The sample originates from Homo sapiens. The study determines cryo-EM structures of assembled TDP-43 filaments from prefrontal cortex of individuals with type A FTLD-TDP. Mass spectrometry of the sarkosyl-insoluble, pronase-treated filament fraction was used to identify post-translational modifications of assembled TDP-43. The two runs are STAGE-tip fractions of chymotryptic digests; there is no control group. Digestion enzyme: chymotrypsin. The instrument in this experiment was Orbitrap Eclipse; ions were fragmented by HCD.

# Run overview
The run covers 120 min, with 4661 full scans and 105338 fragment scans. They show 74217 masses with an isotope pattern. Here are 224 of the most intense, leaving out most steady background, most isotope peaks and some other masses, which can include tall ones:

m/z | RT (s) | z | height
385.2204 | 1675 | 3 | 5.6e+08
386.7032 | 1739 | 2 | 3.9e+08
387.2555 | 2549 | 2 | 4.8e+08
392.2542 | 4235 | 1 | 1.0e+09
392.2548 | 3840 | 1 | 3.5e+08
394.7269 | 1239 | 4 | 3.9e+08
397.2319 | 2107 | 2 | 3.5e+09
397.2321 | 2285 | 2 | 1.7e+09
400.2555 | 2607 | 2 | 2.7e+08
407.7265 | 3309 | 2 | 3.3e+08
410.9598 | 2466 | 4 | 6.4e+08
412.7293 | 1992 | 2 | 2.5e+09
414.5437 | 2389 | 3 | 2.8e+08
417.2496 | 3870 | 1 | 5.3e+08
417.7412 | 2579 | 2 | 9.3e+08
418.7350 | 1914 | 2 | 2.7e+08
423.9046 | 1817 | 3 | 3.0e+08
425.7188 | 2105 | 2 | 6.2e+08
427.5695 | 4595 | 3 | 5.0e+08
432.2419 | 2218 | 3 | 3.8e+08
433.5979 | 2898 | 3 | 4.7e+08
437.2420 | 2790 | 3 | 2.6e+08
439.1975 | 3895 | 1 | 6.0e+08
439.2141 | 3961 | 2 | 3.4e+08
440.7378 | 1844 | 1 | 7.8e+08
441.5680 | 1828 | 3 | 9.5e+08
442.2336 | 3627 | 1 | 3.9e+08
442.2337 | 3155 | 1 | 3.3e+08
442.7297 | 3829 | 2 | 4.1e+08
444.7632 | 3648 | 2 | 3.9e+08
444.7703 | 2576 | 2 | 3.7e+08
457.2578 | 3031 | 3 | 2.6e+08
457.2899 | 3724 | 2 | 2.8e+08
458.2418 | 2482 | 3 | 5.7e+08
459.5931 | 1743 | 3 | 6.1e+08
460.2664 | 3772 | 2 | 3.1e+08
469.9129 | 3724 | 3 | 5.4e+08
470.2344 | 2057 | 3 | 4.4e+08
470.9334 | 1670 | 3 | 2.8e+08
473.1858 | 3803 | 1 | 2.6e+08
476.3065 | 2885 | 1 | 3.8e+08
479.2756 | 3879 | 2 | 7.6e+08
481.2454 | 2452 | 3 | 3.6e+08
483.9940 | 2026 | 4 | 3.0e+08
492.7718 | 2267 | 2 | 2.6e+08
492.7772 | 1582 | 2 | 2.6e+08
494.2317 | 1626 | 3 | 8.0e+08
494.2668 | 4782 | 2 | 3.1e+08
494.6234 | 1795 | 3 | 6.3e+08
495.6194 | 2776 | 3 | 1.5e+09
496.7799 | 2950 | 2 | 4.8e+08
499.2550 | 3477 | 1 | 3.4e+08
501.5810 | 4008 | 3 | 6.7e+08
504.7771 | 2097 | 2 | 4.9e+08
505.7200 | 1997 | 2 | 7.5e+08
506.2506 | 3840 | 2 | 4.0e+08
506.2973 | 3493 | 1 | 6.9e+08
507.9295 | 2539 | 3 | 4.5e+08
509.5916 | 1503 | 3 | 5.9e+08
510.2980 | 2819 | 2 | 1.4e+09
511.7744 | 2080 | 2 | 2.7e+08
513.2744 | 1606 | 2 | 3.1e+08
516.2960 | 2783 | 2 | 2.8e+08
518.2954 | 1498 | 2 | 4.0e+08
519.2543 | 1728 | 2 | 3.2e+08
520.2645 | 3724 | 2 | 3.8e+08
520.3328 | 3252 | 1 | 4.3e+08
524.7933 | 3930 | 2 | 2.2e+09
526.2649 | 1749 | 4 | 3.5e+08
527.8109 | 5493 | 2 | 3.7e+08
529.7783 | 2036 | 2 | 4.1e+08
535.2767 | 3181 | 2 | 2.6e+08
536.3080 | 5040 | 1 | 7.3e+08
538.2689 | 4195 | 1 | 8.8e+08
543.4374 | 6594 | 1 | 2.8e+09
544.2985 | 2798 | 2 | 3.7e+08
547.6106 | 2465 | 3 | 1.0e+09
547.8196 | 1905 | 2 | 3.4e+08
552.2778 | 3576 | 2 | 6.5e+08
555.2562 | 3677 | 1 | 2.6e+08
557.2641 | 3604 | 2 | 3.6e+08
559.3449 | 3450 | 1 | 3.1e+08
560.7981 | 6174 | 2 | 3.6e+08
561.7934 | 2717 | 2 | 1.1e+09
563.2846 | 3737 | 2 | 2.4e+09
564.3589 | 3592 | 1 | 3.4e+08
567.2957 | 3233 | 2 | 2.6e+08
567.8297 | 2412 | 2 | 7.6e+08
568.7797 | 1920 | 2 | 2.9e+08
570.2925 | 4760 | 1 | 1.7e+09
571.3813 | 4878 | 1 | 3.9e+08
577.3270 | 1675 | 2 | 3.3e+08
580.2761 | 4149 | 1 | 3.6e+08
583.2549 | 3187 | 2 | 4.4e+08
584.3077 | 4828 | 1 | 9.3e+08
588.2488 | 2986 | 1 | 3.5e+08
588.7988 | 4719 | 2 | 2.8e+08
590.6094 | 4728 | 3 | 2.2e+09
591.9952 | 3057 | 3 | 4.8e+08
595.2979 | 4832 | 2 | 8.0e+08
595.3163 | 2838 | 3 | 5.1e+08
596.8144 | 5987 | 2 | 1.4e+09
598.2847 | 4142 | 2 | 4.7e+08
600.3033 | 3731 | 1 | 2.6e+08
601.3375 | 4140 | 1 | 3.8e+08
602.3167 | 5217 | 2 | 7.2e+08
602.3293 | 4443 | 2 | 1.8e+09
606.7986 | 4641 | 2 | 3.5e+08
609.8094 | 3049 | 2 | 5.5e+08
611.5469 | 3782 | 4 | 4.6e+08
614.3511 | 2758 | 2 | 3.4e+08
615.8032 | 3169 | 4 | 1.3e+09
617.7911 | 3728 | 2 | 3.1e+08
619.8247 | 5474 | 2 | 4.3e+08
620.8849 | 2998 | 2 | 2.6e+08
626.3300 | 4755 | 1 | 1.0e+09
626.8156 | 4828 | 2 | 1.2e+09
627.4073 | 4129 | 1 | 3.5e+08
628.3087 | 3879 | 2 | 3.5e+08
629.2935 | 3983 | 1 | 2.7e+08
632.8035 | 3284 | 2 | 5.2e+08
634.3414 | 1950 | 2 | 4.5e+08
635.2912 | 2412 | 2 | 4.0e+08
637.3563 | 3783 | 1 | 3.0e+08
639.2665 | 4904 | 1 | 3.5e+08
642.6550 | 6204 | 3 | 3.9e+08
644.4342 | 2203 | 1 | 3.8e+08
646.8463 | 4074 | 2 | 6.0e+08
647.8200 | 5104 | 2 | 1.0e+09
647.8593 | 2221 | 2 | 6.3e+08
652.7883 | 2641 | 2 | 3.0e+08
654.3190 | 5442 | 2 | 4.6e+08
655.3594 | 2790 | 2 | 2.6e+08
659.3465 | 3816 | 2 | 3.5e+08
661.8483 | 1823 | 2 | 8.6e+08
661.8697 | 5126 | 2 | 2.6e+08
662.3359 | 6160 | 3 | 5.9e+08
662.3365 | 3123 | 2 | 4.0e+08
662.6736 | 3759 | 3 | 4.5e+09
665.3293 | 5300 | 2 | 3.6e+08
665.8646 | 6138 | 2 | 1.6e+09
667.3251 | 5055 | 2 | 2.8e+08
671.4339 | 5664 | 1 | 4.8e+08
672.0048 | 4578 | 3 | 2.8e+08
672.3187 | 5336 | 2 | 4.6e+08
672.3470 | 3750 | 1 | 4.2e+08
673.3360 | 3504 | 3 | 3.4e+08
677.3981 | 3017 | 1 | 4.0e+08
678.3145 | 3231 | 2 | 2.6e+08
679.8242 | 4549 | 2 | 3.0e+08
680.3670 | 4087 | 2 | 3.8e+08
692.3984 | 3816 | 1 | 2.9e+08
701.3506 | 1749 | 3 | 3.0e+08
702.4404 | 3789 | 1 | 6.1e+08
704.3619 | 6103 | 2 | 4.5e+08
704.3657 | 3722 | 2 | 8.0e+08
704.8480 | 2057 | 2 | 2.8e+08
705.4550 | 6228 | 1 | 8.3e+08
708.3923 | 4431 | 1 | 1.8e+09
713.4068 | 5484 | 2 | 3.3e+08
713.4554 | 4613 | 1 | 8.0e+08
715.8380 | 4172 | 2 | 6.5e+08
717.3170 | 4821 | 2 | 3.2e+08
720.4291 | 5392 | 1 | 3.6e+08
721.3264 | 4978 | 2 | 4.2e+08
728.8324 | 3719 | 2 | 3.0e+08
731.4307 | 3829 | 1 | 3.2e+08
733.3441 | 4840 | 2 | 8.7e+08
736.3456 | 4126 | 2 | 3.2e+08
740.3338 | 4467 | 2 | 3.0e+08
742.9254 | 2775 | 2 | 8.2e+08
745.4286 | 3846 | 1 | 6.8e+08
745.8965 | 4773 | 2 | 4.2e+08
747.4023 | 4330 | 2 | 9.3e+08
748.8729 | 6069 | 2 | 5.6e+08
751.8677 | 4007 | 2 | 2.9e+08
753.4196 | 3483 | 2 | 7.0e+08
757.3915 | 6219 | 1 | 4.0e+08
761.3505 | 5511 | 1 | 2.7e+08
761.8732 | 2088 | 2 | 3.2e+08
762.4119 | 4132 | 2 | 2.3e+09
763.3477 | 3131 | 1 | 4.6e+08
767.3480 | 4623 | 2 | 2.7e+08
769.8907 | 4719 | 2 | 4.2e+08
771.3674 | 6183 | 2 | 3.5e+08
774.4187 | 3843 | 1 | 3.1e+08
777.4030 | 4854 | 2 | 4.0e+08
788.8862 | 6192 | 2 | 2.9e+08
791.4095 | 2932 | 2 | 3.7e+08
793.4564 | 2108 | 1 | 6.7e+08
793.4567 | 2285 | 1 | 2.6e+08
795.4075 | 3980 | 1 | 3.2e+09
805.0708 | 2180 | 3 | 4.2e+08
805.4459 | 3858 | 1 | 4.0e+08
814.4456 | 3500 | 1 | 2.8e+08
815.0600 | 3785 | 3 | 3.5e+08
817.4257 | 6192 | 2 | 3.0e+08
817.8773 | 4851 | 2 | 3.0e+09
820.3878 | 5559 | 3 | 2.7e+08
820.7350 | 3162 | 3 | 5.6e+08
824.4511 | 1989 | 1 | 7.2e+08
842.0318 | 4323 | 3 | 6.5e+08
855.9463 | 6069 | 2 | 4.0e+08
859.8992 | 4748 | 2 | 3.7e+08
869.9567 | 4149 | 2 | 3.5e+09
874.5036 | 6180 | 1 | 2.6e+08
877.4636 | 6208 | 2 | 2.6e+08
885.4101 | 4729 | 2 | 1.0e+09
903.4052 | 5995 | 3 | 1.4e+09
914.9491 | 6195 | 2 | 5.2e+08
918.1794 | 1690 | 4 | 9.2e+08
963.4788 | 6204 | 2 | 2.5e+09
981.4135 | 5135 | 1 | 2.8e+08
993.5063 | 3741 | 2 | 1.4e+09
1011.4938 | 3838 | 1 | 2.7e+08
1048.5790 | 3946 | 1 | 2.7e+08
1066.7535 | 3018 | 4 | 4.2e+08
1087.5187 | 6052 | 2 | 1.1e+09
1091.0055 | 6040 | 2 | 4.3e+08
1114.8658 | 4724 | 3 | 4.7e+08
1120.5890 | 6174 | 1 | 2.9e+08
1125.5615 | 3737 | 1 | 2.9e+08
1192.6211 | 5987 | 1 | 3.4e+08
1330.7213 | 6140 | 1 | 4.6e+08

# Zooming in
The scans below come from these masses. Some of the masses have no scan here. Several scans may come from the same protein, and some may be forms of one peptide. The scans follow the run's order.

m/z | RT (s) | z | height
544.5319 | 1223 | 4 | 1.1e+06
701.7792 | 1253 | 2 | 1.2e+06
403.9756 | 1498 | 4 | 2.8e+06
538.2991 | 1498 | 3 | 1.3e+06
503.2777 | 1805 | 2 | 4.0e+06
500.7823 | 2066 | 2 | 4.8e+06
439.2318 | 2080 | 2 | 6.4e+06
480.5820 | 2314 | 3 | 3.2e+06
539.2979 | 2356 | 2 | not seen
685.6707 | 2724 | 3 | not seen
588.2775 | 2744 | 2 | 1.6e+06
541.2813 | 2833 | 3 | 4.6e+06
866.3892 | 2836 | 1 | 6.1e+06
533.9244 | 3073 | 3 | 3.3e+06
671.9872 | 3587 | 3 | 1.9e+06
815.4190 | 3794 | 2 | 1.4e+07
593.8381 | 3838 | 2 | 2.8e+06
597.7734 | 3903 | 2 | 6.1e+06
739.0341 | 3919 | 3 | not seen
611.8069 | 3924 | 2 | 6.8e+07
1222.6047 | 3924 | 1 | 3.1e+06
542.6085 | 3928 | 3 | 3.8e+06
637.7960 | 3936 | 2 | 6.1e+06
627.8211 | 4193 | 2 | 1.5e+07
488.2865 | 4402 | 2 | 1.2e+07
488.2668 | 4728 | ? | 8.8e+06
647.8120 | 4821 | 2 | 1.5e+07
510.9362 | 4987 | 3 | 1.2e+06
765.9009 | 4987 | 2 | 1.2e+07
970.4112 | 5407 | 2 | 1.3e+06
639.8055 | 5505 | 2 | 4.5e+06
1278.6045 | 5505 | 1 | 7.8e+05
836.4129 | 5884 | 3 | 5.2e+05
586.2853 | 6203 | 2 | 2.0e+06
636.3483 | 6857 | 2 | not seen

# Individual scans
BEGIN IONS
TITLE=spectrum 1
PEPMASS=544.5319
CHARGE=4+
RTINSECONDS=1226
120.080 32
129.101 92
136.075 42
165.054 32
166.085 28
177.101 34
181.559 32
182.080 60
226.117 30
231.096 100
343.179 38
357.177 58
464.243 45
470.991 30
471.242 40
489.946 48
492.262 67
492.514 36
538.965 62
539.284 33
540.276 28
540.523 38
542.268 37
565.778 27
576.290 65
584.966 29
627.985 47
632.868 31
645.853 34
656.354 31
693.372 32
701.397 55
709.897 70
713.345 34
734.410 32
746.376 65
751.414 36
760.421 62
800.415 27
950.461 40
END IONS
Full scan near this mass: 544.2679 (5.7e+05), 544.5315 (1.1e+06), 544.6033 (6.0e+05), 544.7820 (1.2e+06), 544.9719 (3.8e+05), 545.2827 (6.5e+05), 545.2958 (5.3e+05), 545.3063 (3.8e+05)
Suggested sequence: RYQQHLEQKEQQRQIY
How sure: 0.90
Protein: WD repeat-containing protein 47 (WDR47, O94967)
Matched peaks:
136.08,imm(Y)
182.08,y1
357.18,b5++
540.28,parent-NH3++++
540.52,parent-NH3++++ M+1
542.27,b8++
576.29,b4
584.97,b13+++
713.35,b5
800.42,y12++

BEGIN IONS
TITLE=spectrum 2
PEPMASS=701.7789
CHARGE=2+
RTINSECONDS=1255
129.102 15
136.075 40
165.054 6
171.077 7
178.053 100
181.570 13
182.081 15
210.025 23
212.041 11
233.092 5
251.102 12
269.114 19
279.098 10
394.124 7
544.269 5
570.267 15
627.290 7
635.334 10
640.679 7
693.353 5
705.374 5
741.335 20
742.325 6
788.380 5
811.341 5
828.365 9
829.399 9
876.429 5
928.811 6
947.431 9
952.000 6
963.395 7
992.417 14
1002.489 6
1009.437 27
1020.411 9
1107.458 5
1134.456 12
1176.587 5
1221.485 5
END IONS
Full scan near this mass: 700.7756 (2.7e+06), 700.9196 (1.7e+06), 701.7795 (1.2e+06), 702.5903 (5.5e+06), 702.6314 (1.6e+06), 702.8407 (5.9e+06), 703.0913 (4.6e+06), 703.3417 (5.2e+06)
Suggested sequence: YDDPRSNDGNSY
How sure: 0.99
Protein: NADH dehydrogenase [ubiquinone] 1 alpha subcomplex subunit 10, mitochondrial (NDUFA10, O95299)
Matched peaks:
136.08,imm(Y)
182.08,y1
251.10,a2
269.11,y2
279.10,b2
394.12,b3
570.27,internal PRSND
627.29,internal PRSNDG
963.40,b8
992.42,y9-NH3
1009.44,y9
1020.41,b9
1134.46,b10
1221.49,b11

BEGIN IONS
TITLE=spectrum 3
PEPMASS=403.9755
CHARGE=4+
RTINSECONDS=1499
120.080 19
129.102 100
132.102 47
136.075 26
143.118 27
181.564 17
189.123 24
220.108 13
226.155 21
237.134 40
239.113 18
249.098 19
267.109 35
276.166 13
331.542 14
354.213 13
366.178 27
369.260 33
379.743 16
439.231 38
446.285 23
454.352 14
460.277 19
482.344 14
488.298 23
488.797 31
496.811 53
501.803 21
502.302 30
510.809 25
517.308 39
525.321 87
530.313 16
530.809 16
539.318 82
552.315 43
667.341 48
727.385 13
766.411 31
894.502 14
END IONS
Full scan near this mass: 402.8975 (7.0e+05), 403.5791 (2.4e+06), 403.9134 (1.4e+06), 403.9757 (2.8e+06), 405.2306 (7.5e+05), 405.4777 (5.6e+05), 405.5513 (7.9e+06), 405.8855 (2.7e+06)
Suggested sequence: VHEPKQKVDLTRY
How sure: 0.99
Protein: Kinesin-like protein KIF2A (KIF2A, O00139)
Matched peaks:
136.08,imm(Y)
237.13,b2
354.21,internal PKQ
366.18,b3
439.23,y3
552.32,y4
667.34,y5
766.41,y6
894.50,y7

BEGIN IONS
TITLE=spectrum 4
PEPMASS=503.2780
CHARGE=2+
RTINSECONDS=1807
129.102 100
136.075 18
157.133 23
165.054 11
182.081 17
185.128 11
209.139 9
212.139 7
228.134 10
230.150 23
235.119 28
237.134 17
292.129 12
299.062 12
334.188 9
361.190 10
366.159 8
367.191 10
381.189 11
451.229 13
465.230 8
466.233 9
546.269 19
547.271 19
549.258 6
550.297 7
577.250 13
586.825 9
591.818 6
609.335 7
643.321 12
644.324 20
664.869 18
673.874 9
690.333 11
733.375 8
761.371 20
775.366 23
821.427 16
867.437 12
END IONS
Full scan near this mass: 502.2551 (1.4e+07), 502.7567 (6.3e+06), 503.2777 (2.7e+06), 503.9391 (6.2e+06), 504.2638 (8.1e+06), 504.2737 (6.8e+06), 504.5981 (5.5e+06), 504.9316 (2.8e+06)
Suggested sequence: ALSGHTGHIL
How sure: 0.55
Competing matches: LAFKVHQY - 0.10
Another sequence also explains some of the peaks.
Protein: WD repeat-containing protein 47 (WDR47, O94967), if the peptide is right
Matched peaks for the leading candidate:
157.13,a2
185.13,b2
381.19,b8++
466.23,b5
733.38,a8
761.37,b8
821.43,y8

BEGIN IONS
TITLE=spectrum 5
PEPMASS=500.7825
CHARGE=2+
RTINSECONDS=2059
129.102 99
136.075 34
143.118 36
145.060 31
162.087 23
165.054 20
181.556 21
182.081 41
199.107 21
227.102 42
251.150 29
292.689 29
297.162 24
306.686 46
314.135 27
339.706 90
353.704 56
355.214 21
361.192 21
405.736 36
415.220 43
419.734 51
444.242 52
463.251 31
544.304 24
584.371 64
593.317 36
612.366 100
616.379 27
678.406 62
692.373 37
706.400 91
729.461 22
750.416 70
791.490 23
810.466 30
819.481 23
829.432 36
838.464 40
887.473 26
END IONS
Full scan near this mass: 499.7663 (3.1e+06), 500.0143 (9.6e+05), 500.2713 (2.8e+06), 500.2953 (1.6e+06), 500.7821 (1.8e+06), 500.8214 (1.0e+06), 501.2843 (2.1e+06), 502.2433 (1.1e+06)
Suggested sequence: LHERGIIY
How sure: 0.99
Protein: Protein kinase C iota type (PRKCI, P41743) (or a close relative)
Matched peaks:
136.08,imm(Y)
182.08,y1
251.15,b2
297.16,b5++
353.70,b6++
444.24,y7++
593.32,b5
678.41,a6
706.40,b6
750.42,y6
791.49,a7
819.48,b7
887.47,y7

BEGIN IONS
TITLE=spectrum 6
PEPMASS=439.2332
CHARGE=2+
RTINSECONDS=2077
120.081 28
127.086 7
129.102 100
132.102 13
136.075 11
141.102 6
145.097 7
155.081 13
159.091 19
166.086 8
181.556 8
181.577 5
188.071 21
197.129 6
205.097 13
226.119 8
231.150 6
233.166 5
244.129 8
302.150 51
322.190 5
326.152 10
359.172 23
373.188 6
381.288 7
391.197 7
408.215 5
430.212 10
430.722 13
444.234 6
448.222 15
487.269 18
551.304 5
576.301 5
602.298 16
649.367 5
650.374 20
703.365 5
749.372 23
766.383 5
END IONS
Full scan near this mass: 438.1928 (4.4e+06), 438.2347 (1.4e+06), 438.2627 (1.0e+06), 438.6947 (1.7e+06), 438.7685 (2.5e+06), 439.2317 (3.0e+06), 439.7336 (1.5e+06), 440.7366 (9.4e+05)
Suggested sequence: KFDKGPW
How sure: 0.99
Protein: NADH dehydrogenase [ubiquinone] 1 alpha subcomplex subunit 10, mitochondrial (NDUFA10, O95299)
Matched peaks:
120.08,imm(F)
159.09,imm(W)
205.10,y1
302.15,y2
359.17,y3
373.19,b3-H2O
391.20,b3
430.72,parent-NH3++
448.22,internal FDKG
487.27,y4
602.30,y5
749.37,y6

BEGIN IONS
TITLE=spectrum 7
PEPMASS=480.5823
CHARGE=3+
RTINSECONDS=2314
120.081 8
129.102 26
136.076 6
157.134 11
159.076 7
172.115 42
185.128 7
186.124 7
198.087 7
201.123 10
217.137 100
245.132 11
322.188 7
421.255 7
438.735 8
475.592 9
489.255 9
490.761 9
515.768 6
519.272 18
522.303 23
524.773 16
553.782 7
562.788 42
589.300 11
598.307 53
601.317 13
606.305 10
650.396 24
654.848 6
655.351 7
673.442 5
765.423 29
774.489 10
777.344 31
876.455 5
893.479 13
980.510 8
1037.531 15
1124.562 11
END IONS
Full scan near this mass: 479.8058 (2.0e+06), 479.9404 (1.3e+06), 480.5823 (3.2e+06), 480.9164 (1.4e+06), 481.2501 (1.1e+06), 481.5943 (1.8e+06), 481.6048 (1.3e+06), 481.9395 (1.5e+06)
Suggested sequence: MIASGSQDKTVRF
How sure: 0.99
Protein: WD repeat-containing protein 47 (WDR47, O94967)
Matched peaks:
120.08,imm(F)
157.13,internal IA-CO
159.08,internal AS
185.13,internal IA
201.12,internal TV
217.14,a2
245.13,b2
322.19,y2
421.26,y3
438.74,y7-NH3++
490.76,y8++
519.27,y9++
522.30,y4
553.78,y10-H2O++
562.79,y10++
589.30,y11-H2O++
598.31,y11++
650.40,y5
654.85,y12++
655.35,y12++ M+1
765.42,y6
876.46,y7-NH3
893.48,y7
980.51,y8
1037.53,y9
1124.56,y10

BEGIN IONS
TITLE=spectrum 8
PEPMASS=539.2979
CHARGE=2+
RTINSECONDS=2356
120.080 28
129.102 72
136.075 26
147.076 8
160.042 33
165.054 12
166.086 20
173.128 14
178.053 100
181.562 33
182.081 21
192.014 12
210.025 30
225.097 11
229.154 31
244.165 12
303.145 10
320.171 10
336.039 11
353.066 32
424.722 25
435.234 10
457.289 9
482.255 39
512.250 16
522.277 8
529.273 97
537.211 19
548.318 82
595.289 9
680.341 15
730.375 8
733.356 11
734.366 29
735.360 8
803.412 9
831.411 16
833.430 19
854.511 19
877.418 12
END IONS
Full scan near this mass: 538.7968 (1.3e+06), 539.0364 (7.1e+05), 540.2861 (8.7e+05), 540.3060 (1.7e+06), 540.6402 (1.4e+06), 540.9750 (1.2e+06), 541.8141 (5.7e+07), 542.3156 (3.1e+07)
Suggested sequence: RGSLDYRPL as its M+1 isotope
How sure: 0.45
Protein: Kinesin-like protein KIF2A (KIF2A, O00139), if the peptide is right
Matched peaks:
136.08,imm(Y)
229.15,y2
424.72,b7++
512.25,b5-NH3
529.27,b5
548.32,y4
831.41,b7-NH3

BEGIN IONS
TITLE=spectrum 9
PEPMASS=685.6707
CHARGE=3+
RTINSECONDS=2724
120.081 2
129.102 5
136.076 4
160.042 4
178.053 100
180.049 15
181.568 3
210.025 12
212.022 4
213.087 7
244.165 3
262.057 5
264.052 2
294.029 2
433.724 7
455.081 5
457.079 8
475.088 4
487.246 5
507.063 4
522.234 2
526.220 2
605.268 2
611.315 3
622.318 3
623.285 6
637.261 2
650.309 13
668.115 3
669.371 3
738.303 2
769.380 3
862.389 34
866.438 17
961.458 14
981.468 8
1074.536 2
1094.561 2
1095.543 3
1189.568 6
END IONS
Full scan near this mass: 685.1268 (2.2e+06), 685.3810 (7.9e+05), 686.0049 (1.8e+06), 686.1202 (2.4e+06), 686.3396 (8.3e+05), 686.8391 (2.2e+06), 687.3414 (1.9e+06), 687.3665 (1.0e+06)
Suggested sequence: RVC[+57.0215]AYPDVIDPSAHETPK
How sure: 0.99
Protein: WD repeat-containing protein 47 (WDR47, O94967)
Matched peaks:
120.08,b2-NH3++
129.10,y1-H2O
136.08,imm(Y)
244.17,y2
433.72,y8++
487.25,b4
522.23,internal PSAHE
611.32,y5
622.32,a5
650.31,b5
769.38,y7
862.39,b7
866.44,y8
961.46,b8
981.47,y9
1074.54,b9
1189.57,b10

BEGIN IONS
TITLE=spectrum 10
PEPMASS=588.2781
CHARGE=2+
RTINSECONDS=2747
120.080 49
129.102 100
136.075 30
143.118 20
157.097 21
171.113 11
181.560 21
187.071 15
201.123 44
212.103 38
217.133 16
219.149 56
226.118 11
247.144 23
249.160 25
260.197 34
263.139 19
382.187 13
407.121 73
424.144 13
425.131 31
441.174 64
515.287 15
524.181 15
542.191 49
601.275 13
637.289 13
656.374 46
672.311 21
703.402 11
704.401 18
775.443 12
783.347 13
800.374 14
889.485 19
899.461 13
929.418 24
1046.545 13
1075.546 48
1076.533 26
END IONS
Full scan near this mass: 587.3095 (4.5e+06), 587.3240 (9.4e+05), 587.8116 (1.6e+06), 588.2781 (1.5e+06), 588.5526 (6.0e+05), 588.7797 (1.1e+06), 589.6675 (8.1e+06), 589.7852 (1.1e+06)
Suggested sequence: VFEQASNHPF
How sure: 0.98
Protein: Protein kinase C iota type (PRKCI, P41743)
Matched peaks:
120.08,imm(F)
219.15,a2
247.14,b2
263.14,y2
382.19,y3-H2O
601.28,y5
672.31,y6
783.35,y7-NH3
800.37,y7
929.42,y8

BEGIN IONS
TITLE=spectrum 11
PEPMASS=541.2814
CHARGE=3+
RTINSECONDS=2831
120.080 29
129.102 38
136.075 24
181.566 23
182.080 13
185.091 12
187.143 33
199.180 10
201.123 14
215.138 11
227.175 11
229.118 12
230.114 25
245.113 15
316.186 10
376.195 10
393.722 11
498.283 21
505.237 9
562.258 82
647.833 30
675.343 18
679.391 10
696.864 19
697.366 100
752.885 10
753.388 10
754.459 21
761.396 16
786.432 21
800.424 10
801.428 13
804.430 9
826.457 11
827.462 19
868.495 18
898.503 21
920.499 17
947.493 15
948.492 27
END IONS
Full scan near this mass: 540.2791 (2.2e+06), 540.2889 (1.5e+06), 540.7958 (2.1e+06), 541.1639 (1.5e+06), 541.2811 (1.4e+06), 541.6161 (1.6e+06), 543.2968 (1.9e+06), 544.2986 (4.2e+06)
Suggested sequence: TQVLRDSFIGENSR
How sure: 0.90
Protein: Kinesin-like protein KIF2A (KIF2A, O00139) (or a close relative)
Matched peaks:
120.08,imm(F)
230.11,b2
376.20,y3
505.24,y4
562.26,y5
675.34,y6
696.86,y12++
800.42,b7
947.49,b8

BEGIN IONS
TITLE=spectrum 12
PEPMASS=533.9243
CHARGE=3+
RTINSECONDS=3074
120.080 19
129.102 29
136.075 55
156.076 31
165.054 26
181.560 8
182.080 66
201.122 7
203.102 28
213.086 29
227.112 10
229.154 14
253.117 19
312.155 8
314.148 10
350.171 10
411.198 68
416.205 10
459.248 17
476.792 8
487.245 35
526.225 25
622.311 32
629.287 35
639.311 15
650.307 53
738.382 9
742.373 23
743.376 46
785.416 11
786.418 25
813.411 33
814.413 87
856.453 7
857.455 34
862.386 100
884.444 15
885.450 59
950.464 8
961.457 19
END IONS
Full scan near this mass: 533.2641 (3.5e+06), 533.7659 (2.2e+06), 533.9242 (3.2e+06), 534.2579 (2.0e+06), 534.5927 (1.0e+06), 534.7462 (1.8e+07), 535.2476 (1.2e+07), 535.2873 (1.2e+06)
Compared with scan 9, this peptide measures about 455.24 Da lighter. Shared peaks include scan 9's b4, b5, b7 and b8. Moved by the same mass: scan 9's y5 to 156.08 (y1 here), y7 to 314.15 (y3 here), y8 to 411.20 (y4 here), y9 to 526.23 (y5 here).
Suggested sequence: RVC[+57.0215]AYPDVIDPSAH
How sure: 0.99
Protein: WD repeat-containing protein 47 (WDR47, O94967)
Matched peaks:
120.08,b2-NH3++
136.08,imm(Y)
156.08,y1
213.09,internal PD
227.11,y2
312.16,internal PDV
314.15,y3
411.20,y4
416.21,b3
459.25,a4
487.25,b4
526.23,y5
622.31,a5
639.31,y6
650.31,b5
738.38,y7
862.39,b7
950.46,y9
961.46,b8

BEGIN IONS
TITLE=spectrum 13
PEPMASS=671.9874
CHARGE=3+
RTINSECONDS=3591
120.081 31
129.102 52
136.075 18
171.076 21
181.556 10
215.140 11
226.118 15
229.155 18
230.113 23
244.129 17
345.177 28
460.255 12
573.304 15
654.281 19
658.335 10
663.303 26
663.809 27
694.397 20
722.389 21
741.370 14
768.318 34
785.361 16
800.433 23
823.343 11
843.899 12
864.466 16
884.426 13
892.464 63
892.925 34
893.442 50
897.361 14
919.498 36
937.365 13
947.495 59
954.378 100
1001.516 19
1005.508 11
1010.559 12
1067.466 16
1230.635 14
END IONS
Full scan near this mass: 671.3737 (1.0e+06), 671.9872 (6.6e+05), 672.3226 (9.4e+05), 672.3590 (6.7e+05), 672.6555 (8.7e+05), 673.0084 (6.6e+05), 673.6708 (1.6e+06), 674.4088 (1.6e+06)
Relative to scan 11, this peptide measures about 392.12 Da heavier. Recurring here: that scan's b2, b7 and b8. Moved by the same mass, divided by the ion's charge: that scan's y3 to 768.32 (y6 here), y4 to 897.36 (y7 here), y5 to 954.38 (y8 here), y6 to 1067.47 (y9 here), y12++ to 892.93 (y15++ here).
Suggested sequence: TQVLRDSFIGENSRTC[+57.0215]M
How sure: 0.90
Protein: Kinesin-like protein KIF2A (KIF2A, O00139) (or a close relative)
Matched peaks:
120.08,imm(F)
230.11,b2
654.28,y5
768.32,y6
800.43,b7
884.43,y15-NH3++
892.93,y15++
897.36,y7
919.50,a8
937.37,y8-NH3
947.50,b8
954.38,y8
1067.47,y9

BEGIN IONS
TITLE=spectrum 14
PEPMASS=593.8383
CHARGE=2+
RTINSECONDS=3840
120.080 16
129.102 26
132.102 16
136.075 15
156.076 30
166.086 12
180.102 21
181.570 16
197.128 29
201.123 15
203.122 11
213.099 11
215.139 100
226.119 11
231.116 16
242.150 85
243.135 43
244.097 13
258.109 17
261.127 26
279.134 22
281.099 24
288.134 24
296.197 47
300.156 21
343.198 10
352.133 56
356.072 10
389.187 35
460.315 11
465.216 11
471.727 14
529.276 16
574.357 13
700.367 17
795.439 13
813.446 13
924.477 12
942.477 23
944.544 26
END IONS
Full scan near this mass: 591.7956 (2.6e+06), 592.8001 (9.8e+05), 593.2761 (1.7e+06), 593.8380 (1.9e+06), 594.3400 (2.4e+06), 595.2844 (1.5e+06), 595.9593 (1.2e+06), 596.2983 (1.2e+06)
Suggested sequence: LEGAEINKSLL
How sure: 0.99
Protein: Kinesin-like protein KIF2A (KIF2A, O00139) (or a close relative)
Matched peaks:
132.10,y1
215.14,a2
243.14,b2
258.11,internal EGA
300.16,b3
460.32,y4
574.36,y5
924.48,b9-H2O
944.54,y9

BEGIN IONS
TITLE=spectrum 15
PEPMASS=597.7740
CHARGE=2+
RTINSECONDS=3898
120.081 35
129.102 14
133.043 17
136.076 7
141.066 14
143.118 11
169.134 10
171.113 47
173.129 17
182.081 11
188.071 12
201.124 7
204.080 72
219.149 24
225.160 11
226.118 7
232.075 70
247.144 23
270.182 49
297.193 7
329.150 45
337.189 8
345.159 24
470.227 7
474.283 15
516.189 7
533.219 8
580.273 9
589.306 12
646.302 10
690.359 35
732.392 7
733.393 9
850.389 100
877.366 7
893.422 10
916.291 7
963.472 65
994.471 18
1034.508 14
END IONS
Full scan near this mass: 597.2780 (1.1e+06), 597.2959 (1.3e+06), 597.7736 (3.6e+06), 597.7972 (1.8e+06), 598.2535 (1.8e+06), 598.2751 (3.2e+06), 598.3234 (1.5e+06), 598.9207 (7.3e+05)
Suggested sequence: C[+57.0215]AIC[+57.0215]TDRIW
How sure: 0.99
Protein: Protein kinase C iota type (PRKCI, P41743)
Matched peaks:
133.04,a1
204.08,a2
232.08,b2
345.16,b3
474.28,y3
589.31,y4
690.36,y5
850.39,y6
877.37,b7
963.47,y7
1034.51,y8

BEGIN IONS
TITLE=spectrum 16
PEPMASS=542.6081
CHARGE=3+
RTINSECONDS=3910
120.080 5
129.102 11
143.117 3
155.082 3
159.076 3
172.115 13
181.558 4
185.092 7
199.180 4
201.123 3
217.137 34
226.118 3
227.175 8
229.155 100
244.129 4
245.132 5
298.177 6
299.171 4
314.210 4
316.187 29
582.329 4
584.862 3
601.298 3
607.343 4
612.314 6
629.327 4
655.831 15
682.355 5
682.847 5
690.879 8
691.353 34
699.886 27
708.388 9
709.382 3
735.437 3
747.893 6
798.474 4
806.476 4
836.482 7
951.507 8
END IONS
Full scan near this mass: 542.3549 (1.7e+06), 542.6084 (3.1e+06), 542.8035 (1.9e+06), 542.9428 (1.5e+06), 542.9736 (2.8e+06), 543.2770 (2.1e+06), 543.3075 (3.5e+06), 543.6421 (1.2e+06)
Compared with scan 7, the neutral mass is about 186.08 Da heavier. Shared peaks include that scan's b2. Shifted by that mass, divided by the ion's charge: that scan's y3 to 607.34 (y4 here), y4 to 708.39 (y5 here), y5 to 836.48 (y6 here), y6 to 951.51 (y7 here), y9++ to 612.31 (y10++ here).
Suggested sequence: MIASGSQDKTVRFW
How sure: 0.99
Protein: WD repeat-containing protein 47 (WDR47, O94967)
Matched peaks:
120.08,imm(F)
217.14,a2
245.13,b2
607.34,y4
612.31,y10++
629.33,b12-NH3++
655.83,y11++
682.36,y12-H2O++
691.35,y12++
708.39,y5
747.89,y13++
836.48,y6
951.51,y7

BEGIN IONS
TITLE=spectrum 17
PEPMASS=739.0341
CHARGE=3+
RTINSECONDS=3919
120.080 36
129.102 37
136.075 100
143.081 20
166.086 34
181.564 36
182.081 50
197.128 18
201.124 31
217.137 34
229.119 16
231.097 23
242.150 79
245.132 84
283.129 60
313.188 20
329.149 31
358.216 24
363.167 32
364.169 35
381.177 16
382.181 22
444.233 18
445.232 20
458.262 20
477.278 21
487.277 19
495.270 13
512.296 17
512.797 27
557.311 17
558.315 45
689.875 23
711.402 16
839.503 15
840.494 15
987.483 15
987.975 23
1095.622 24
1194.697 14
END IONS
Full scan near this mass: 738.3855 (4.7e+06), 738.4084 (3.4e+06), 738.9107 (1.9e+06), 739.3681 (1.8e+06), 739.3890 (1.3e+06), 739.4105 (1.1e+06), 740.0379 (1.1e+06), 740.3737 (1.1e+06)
Suggested sequence: AAVTEVIRSQGGKETETEYF
How sure: 0.90
Protein: RRP12-like protein (RRP12, Q5JTH9)
Matched peaks:
120.08,imm(F)
136.08,imm(Y)
143.08,b2
166.09,y1
242.15,b3
329.15,y2
840.49,b8
987.48,y17++

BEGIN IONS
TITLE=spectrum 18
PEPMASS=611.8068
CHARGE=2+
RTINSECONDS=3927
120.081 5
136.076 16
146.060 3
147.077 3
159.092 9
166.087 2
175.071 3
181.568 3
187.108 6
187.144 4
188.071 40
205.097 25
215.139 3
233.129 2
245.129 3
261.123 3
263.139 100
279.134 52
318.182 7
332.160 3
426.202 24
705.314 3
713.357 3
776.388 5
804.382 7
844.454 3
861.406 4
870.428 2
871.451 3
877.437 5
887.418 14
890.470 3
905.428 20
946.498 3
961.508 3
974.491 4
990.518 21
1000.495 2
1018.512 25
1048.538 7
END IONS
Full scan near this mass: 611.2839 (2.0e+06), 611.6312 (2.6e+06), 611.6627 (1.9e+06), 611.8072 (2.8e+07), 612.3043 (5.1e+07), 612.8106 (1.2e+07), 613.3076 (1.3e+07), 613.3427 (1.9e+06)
Suggested sequence: SSSADRTVTLW
How sure: 0.99
Protein: WD repeat-containing protein 47 (WDR47, O94967)
Matched peaks:
147.08,a2
159.09,imm(W)
175.07,b2
205.10,y1
318.18,y2
705.31,b7
776.39,a8
804.38,b8
877.44,a9
887.42,b9-H2O
890.47,y7
905.43,b9
961.51,y8
990.52,a10
1000.50,b10-H2O
1018.51,b10
1048.54,y9

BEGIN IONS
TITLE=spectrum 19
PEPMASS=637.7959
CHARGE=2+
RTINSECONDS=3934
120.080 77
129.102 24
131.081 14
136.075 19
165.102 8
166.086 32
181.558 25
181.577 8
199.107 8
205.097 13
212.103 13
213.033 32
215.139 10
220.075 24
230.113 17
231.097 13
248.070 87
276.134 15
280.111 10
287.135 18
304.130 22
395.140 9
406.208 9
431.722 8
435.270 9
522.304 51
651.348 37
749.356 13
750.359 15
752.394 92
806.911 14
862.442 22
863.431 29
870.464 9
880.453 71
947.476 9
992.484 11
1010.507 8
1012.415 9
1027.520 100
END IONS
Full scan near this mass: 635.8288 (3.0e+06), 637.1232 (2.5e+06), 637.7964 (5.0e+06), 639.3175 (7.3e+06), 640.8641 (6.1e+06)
Suggested sequence: SC[+57.0215]FQTESRLF
How sure: 0.99
Protein: Protein kinase C iota type (PRKCI, P41743)
Matched peaks:
120.08,imm(F)
166.09,y1
212.10,internal QT-H2O
220.08,a2
230.11,internal QT
231.10,internal TE
248.07,b2
276.13,internal FQ
395.14,b3
431.72,y7-H2O++
435.27,y3
522.30,y4
651.35,y5
752.39,y6
862.44,y7-H2O
863.43,y7-NH3
880.45,y7
1027.52,y8

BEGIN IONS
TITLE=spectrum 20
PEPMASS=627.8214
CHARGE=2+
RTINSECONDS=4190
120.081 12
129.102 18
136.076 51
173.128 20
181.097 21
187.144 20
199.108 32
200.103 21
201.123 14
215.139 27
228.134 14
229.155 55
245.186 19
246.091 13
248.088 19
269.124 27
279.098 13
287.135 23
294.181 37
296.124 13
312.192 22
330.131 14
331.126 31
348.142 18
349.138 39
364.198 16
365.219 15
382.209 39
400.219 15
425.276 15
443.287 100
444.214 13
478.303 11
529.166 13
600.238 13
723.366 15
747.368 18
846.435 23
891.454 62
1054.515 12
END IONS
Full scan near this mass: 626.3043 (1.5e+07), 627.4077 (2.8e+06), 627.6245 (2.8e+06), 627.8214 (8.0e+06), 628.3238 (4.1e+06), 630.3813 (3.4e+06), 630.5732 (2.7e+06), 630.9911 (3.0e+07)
Suggested sequence: VQDKFEVLNY
How sure: 0.90
Protein: NADH dehydrogenase [ubiquinone] 1 alpha subcomplex subunit 10, mitochondrial (NDUFA10, O95299)
Matched peaks:
120.08,imm(F)
136.08,imm(Y)
228.13,b2
279.10,y2-NH3
296.12,y2
747.37,b6
846.44,b7

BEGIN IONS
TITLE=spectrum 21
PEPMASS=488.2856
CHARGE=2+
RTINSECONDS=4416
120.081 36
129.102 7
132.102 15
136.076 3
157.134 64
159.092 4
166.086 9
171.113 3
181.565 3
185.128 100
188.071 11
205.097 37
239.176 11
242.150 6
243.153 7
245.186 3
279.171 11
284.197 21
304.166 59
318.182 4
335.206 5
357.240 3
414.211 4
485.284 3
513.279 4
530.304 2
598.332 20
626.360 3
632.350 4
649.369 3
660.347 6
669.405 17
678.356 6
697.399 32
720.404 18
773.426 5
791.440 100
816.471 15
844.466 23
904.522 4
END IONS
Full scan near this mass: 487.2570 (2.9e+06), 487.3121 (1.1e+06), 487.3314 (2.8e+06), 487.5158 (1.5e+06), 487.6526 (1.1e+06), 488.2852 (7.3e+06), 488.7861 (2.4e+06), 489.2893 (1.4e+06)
Suggested sequence: ALAARDVFL
How sure: 0.90
Competing matches: ALLGDRAFL - 0.10
Another sequence also explains some of the peaks.
Protein: Kinesin-like protein KIF2A (KIF2A, O00139)
Matched peaks for the leading candidate:
120.08,imm(F)
132.10,y1
157.13,a2
185.13,b2
279.17,y2
414.21,internal AARD
598.33,b6
649.37,y5
669.41,a7
697.40,b7
720.40,y6
773.43,y7-H2O
791.44,y7
816.47,a8
844.47,b8
904.52,y8

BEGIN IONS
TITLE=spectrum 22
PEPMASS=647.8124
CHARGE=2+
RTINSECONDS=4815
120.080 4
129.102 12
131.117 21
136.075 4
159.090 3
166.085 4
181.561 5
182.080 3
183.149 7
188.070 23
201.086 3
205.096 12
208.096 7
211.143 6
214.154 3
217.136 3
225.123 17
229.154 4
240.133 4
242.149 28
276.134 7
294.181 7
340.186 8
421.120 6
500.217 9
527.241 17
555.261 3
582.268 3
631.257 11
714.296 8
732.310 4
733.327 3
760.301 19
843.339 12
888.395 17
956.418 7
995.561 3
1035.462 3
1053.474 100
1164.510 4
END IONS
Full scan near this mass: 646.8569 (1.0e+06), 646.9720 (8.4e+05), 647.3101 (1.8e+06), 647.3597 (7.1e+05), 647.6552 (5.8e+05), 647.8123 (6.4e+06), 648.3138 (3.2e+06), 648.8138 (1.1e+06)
Suggested sequence: IQPLEC[+57.0215]MEKF
How sure: 0.99
Protein: WD repeat-containing protein 47 (WDR47, O94967)
Matched peaks:
120.08,imm(F)
166.09,y1
183.15,internal PL-CO
211.14,internal PL
214.15,a2
225.12,b2-NH3
242.15,b2
294.18,y2
340.19,internal PLE
421.12,internal EC[+57.0215]M
500.22,internal PLEC[+57.0215]
527.24,y8++
582.27,y9-H2O++
631.26,internal PLEC[+57.0215]M
714.30,y5
760.30,internal PLEC[+57.0215]ME
843.34,y6
956.42,y7
1035.46,y8-H2O
1053.47,y8
1164.51,y9-NH3

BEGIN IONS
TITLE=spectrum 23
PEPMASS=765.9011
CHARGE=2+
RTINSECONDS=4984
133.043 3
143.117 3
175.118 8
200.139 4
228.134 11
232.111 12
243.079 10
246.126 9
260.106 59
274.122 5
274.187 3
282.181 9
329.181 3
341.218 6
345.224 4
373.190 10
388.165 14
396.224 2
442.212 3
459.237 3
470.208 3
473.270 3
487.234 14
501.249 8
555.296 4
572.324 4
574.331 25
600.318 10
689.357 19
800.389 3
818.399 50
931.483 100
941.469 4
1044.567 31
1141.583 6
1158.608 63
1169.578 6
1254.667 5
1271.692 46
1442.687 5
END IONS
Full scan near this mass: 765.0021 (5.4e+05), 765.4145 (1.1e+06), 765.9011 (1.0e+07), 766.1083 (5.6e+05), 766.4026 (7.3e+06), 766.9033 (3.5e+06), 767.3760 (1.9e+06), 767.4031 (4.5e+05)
Suggested sequence: VC[+57.0215]INILEDTQAVR
How sure: 0.99
Protein: WD repeat-containing protein 47 (WDR47, O94967)
Matched peaks:
133.04,imm(C(cam))
175.12,y1
200.14,internal IN-CO
228.13,internal IN
232.11,a2
246.13,internal C[+57.0215]I-CO
260.11,b2
274.12,internal C[+57.0215]I
274.19,y2
341.22,internal INI
345.22,y3
373.19,b3
388.17,internal C[+57.0215]IN
459.24,a4
470.21,b4-NH3
487.23,b4
501.25,internal C[+57.0215]INI
572.32,a5
574.33,y5
600.32,b5
689.36,y6
800.39,y7-H2O
818.40,y7
931.48,y8
1044.57,y9
1141.58,y10-NH3
1158.61,y10
1254.67,y11-NH3
1271.69,y11

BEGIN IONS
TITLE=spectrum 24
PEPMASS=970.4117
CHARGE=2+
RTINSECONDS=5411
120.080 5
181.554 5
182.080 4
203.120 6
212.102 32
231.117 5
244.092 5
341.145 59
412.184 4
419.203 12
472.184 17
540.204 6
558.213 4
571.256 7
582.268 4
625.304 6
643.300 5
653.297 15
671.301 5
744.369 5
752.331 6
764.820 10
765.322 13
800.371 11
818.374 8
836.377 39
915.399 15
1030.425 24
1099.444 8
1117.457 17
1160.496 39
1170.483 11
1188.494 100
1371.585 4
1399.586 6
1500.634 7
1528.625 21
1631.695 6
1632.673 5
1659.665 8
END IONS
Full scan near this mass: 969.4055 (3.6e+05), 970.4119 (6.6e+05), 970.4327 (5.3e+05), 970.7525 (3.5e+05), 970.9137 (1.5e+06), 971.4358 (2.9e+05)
Suggested sequence: RFDYAFDDSAPNEMVY
How sure: 0.99
Protein: Kinesin-like protein KIF2A (KIF2A, O00139)
Matched peaks:
120.08,imm(F)
182.08,y1
203.12,internal MV-CO
212.10,internal PN
231.12,internal MV
244.09,internal NE
341.15,internal PNE
412.18,y3
419.20,b3
472.18,internal PNEM
571.26,internal PNEMV
582.27,b4
625.30,a5
653.30,b5
752.33,y6
764.82,b13++
765.32,b13++ M+1
800.37,b6
915.40,b7
1030.43,b8
1099.44,b9-H2O
1117.46,b9
1160.50,a10
1170.48,b10-H2O
1188.49,b10
1371.59,a12
1399.59,b12
1500.63,a13
1528.63,b13
1659.67,b14

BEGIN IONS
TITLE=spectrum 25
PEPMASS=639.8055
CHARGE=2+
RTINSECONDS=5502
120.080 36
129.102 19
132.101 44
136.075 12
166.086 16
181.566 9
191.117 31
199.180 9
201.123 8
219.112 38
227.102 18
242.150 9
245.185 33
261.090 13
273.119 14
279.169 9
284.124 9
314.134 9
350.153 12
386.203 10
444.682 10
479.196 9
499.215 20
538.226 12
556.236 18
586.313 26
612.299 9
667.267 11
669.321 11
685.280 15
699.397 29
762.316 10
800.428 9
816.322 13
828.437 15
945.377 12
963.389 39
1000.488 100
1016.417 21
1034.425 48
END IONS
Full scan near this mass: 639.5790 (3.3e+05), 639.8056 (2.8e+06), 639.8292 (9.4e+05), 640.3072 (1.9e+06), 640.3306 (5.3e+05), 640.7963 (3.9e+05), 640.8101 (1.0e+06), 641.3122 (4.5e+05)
Suggested sequence: AFMEGPESGGAIL
How sure: 0.99
Protein: WD repeat-containing protein 47 (WDR47, O94967)
Matched peaks:
120.08,imm(F)
132.10,y1
191.12,a2
219.11,b2
227.10,internal PE
242.15,internal GAI
245.19,y2
261.09,internal ME
273.12,internal SGGA
284.12,internal EGP
314.13,internal PES
350.15,b3
479.20,b4
499.22,internal PESGGA
762.32,b7
800.43,y9
945.38,b10-H2O
963.39,b10
1016.42,b11-H2O
1034.43,b11

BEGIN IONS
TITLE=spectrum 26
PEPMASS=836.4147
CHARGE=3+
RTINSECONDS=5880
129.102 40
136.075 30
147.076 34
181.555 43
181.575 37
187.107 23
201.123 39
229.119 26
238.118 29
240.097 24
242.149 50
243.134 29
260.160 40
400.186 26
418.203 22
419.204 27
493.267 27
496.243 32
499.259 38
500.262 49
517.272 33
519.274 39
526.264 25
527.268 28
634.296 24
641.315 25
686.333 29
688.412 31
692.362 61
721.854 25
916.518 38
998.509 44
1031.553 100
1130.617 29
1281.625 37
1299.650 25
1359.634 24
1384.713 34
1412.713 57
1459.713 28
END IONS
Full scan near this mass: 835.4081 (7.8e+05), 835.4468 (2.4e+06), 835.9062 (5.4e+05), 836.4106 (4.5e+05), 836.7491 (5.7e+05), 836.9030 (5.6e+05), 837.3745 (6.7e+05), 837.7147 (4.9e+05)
Suggested sequence: RVVLGYLDDPSEDIQDPVSDKF
How sure: 0.90
Protein: Phospholipase D1 (PLD1, Q13393)
Matched peaks:
136.08,imm(Y)
496.24,y4
688.41,b6
692.36,y6
721.85,b13-NH3++
916.52,b8
1031.55,b9
1459.71,b13

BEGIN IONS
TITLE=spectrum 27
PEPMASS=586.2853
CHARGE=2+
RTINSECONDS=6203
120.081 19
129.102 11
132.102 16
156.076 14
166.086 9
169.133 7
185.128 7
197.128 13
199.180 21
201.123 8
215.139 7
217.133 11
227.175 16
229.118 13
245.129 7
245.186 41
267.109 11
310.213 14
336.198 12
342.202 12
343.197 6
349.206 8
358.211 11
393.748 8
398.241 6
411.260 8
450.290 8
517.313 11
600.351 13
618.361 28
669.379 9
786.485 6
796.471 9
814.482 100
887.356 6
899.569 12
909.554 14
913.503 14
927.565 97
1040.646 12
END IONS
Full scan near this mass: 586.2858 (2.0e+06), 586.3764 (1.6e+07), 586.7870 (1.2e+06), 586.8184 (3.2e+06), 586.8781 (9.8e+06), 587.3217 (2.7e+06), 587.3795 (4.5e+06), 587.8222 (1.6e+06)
Suggested sequence: [-17.0265]-QYSDALEHLL
How sure: 0.60
Protein: NADH dehydrogenase [ubiquinone] 1 alpha subcomplex subunit 10, mitochondrial (NDUFA10, O95299), if the peptide is right
Matched peaks:
132.10,y1
227.18,y2-H2O
245.19,y2

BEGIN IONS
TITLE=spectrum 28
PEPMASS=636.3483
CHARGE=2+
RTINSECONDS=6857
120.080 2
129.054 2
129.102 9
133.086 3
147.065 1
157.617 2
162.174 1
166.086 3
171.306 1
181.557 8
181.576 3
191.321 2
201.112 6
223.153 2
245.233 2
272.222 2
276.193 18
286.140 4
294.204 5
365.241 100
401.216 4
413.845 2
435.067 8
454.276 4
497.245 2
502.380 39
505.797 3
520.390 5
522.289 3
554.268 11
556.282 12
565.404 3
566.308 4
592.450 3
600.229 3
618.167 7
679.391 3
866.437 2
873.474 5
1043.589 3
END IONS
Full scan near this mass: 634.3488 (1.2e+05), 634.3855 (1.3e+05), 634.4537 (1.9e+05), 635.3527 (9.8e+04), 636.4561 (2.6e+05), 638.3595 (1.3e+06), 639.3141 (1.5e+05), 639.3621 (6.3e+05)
Suggested sequence: DLGLGHLPRFF
How sure: 0.90
Protein: RRP12-like protein (RRP12, Q5JTH9)
Matched peaks:
120.08,imm(F)
166.09,y1
286.14,b3
522.29,y9++
566.31,y4
679.39,y5
873.47,y7
1043.59,y9

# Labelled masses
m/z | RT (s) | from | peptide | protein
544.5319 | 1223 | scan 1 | RYQQHLEQKEQQRQIY | WDR47
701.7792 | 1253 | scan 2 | YDDPRSNDGNSY | NDUFA10
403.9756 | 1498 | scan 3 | VHEPKQKVDLTRY | KIF2A
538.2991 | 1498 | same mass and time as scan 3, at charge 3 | VHEPKQKVDLTRY | KIF2A
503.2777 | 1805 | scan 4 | ALSGHTGHIL (uncertain) | WDR47, if the peptide is right
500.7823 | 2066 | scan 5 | LHERGIIY | PRKCI (or a close relative)
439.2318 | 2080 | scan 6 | KFDKGPW | NDUFA10
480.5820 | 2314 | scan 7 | MIASGSQDKTVRF | WDR47
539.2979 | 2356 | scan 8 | RGSLDYRPL as its M+1 isotope (only a guess) | KIF2A, if the peptide is right
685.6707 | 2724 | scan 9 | RVC[+57.0215]AYPDVIDPSAHETPK | WDR47
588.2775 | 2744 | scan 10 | VFEQASNHPF | PRKCI
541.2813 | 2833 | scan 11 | TQVLRDSFIGENSR | KIF2A (or a close relative)
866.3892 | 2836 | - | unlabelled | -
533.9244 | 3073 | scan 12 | RVC[+57.0215]AYPDVIDPSAH | WDR47
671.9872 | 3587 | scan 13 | TQVLRDSFIGENSRTC[+57.0215]M | KIF2A (or a close relative)
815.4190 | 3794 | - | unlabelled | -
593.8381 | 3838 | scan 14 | LEGAEINKSLL | KIF2A (or a close relative)
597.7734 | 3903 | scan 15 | C[+57.0215]AIC[+57.0215]TDRIW | PRKCI
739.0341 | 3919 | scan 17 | AAVTEVIRSQGGKETETEYF | RRP12
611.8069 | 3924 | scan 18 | SSSADRTVTLW | WDR47
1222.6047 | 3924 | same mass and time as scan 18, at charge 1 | SSSADRTVTLW | WDR47
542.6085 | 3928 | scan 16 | MIASGSQDKTVRFW | WDR47
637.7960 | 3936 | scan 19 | SC[+57.0215]FQTESRLF | PRKCI
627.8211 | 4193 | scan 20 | VQDKFEVLNY | NDUFA10
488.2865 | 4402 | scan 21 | ALAARDVFL | KIF2A
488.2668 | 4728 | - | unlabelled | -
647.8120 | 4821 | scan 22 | IQPLEC[+57.0215]MEKF | WDR47
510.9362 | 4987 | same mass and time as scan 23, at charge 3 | VC[+57.0215]INILEDTQAVR | WDR47
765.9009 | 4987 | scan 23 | VC[+57.0215]INILEDTQAVR | WDR47
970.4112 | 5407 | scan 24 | RFDYAFDDSAPNEMVY | KIF2A
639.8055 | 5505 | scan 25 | AFMEGPESGGAIL | WDR47
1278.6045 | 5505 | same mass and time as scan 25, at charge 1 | AFMEGPESGGAIL | WDR47
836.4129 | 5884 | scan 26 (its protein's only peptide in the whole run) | RVVLGYLDDPSEDIQDPVSDKF | PLD1 (rests on one peptide)
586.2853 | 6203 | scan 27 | [-17.0265]-QYSDALEHLL (uncertain) | NDUFA10, if the peptide is right
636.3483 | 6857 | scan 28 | DLGLGHLPRFF | RRP12

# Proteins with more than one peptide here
- Scans 1, 7, 9, 12, 16, 18, 22, 23 and 25: 9 peptides of WD repeat-containing protein 47 (WDR47, O94967). These scans cover residues 68-77, 435-450, 598-610, 631-648, 715-727, 768-781 and 905-915 of its 919 residues. Scan 4 may belong here too.
- Scans 2, 6 and 20: 3 peptides of NADH dehydrogenase [ubiquinone] 1 alpha subcomplex subunit 10, mitochondrial (NDUFA10, O95299). These scans cover residues 118-129, 277-283 and 298-307 of its 355 residues. Scan 27 may belong here too.
- Scans 3, 11, 13, 14, 21 and 24: 6 peptides of Kinesin-like protein KIF2A (KIF2A, O00139). These scans cover residues 256-268, 275-290, 340-348, 476-486 and 510-526 of its 706 residues. 3 of the peptides could also come from a close relative. Scan 8 may belong here too.
- Scans 5, 10, 15 and 19: 4 peptides of Protein kinase C iota type (PRKCI, P41743). These scans cover residues 154-162, 305-314, 320-329 and 369-376 of its 596 residues. 1 of the peptides could also come from a close relative.
- Scans 17 and 28: 2 peptides of RRP12-like protein (RRP12, Q5JTH9). These scans cover residues 129-148 and 407-417 of its 1297 residues.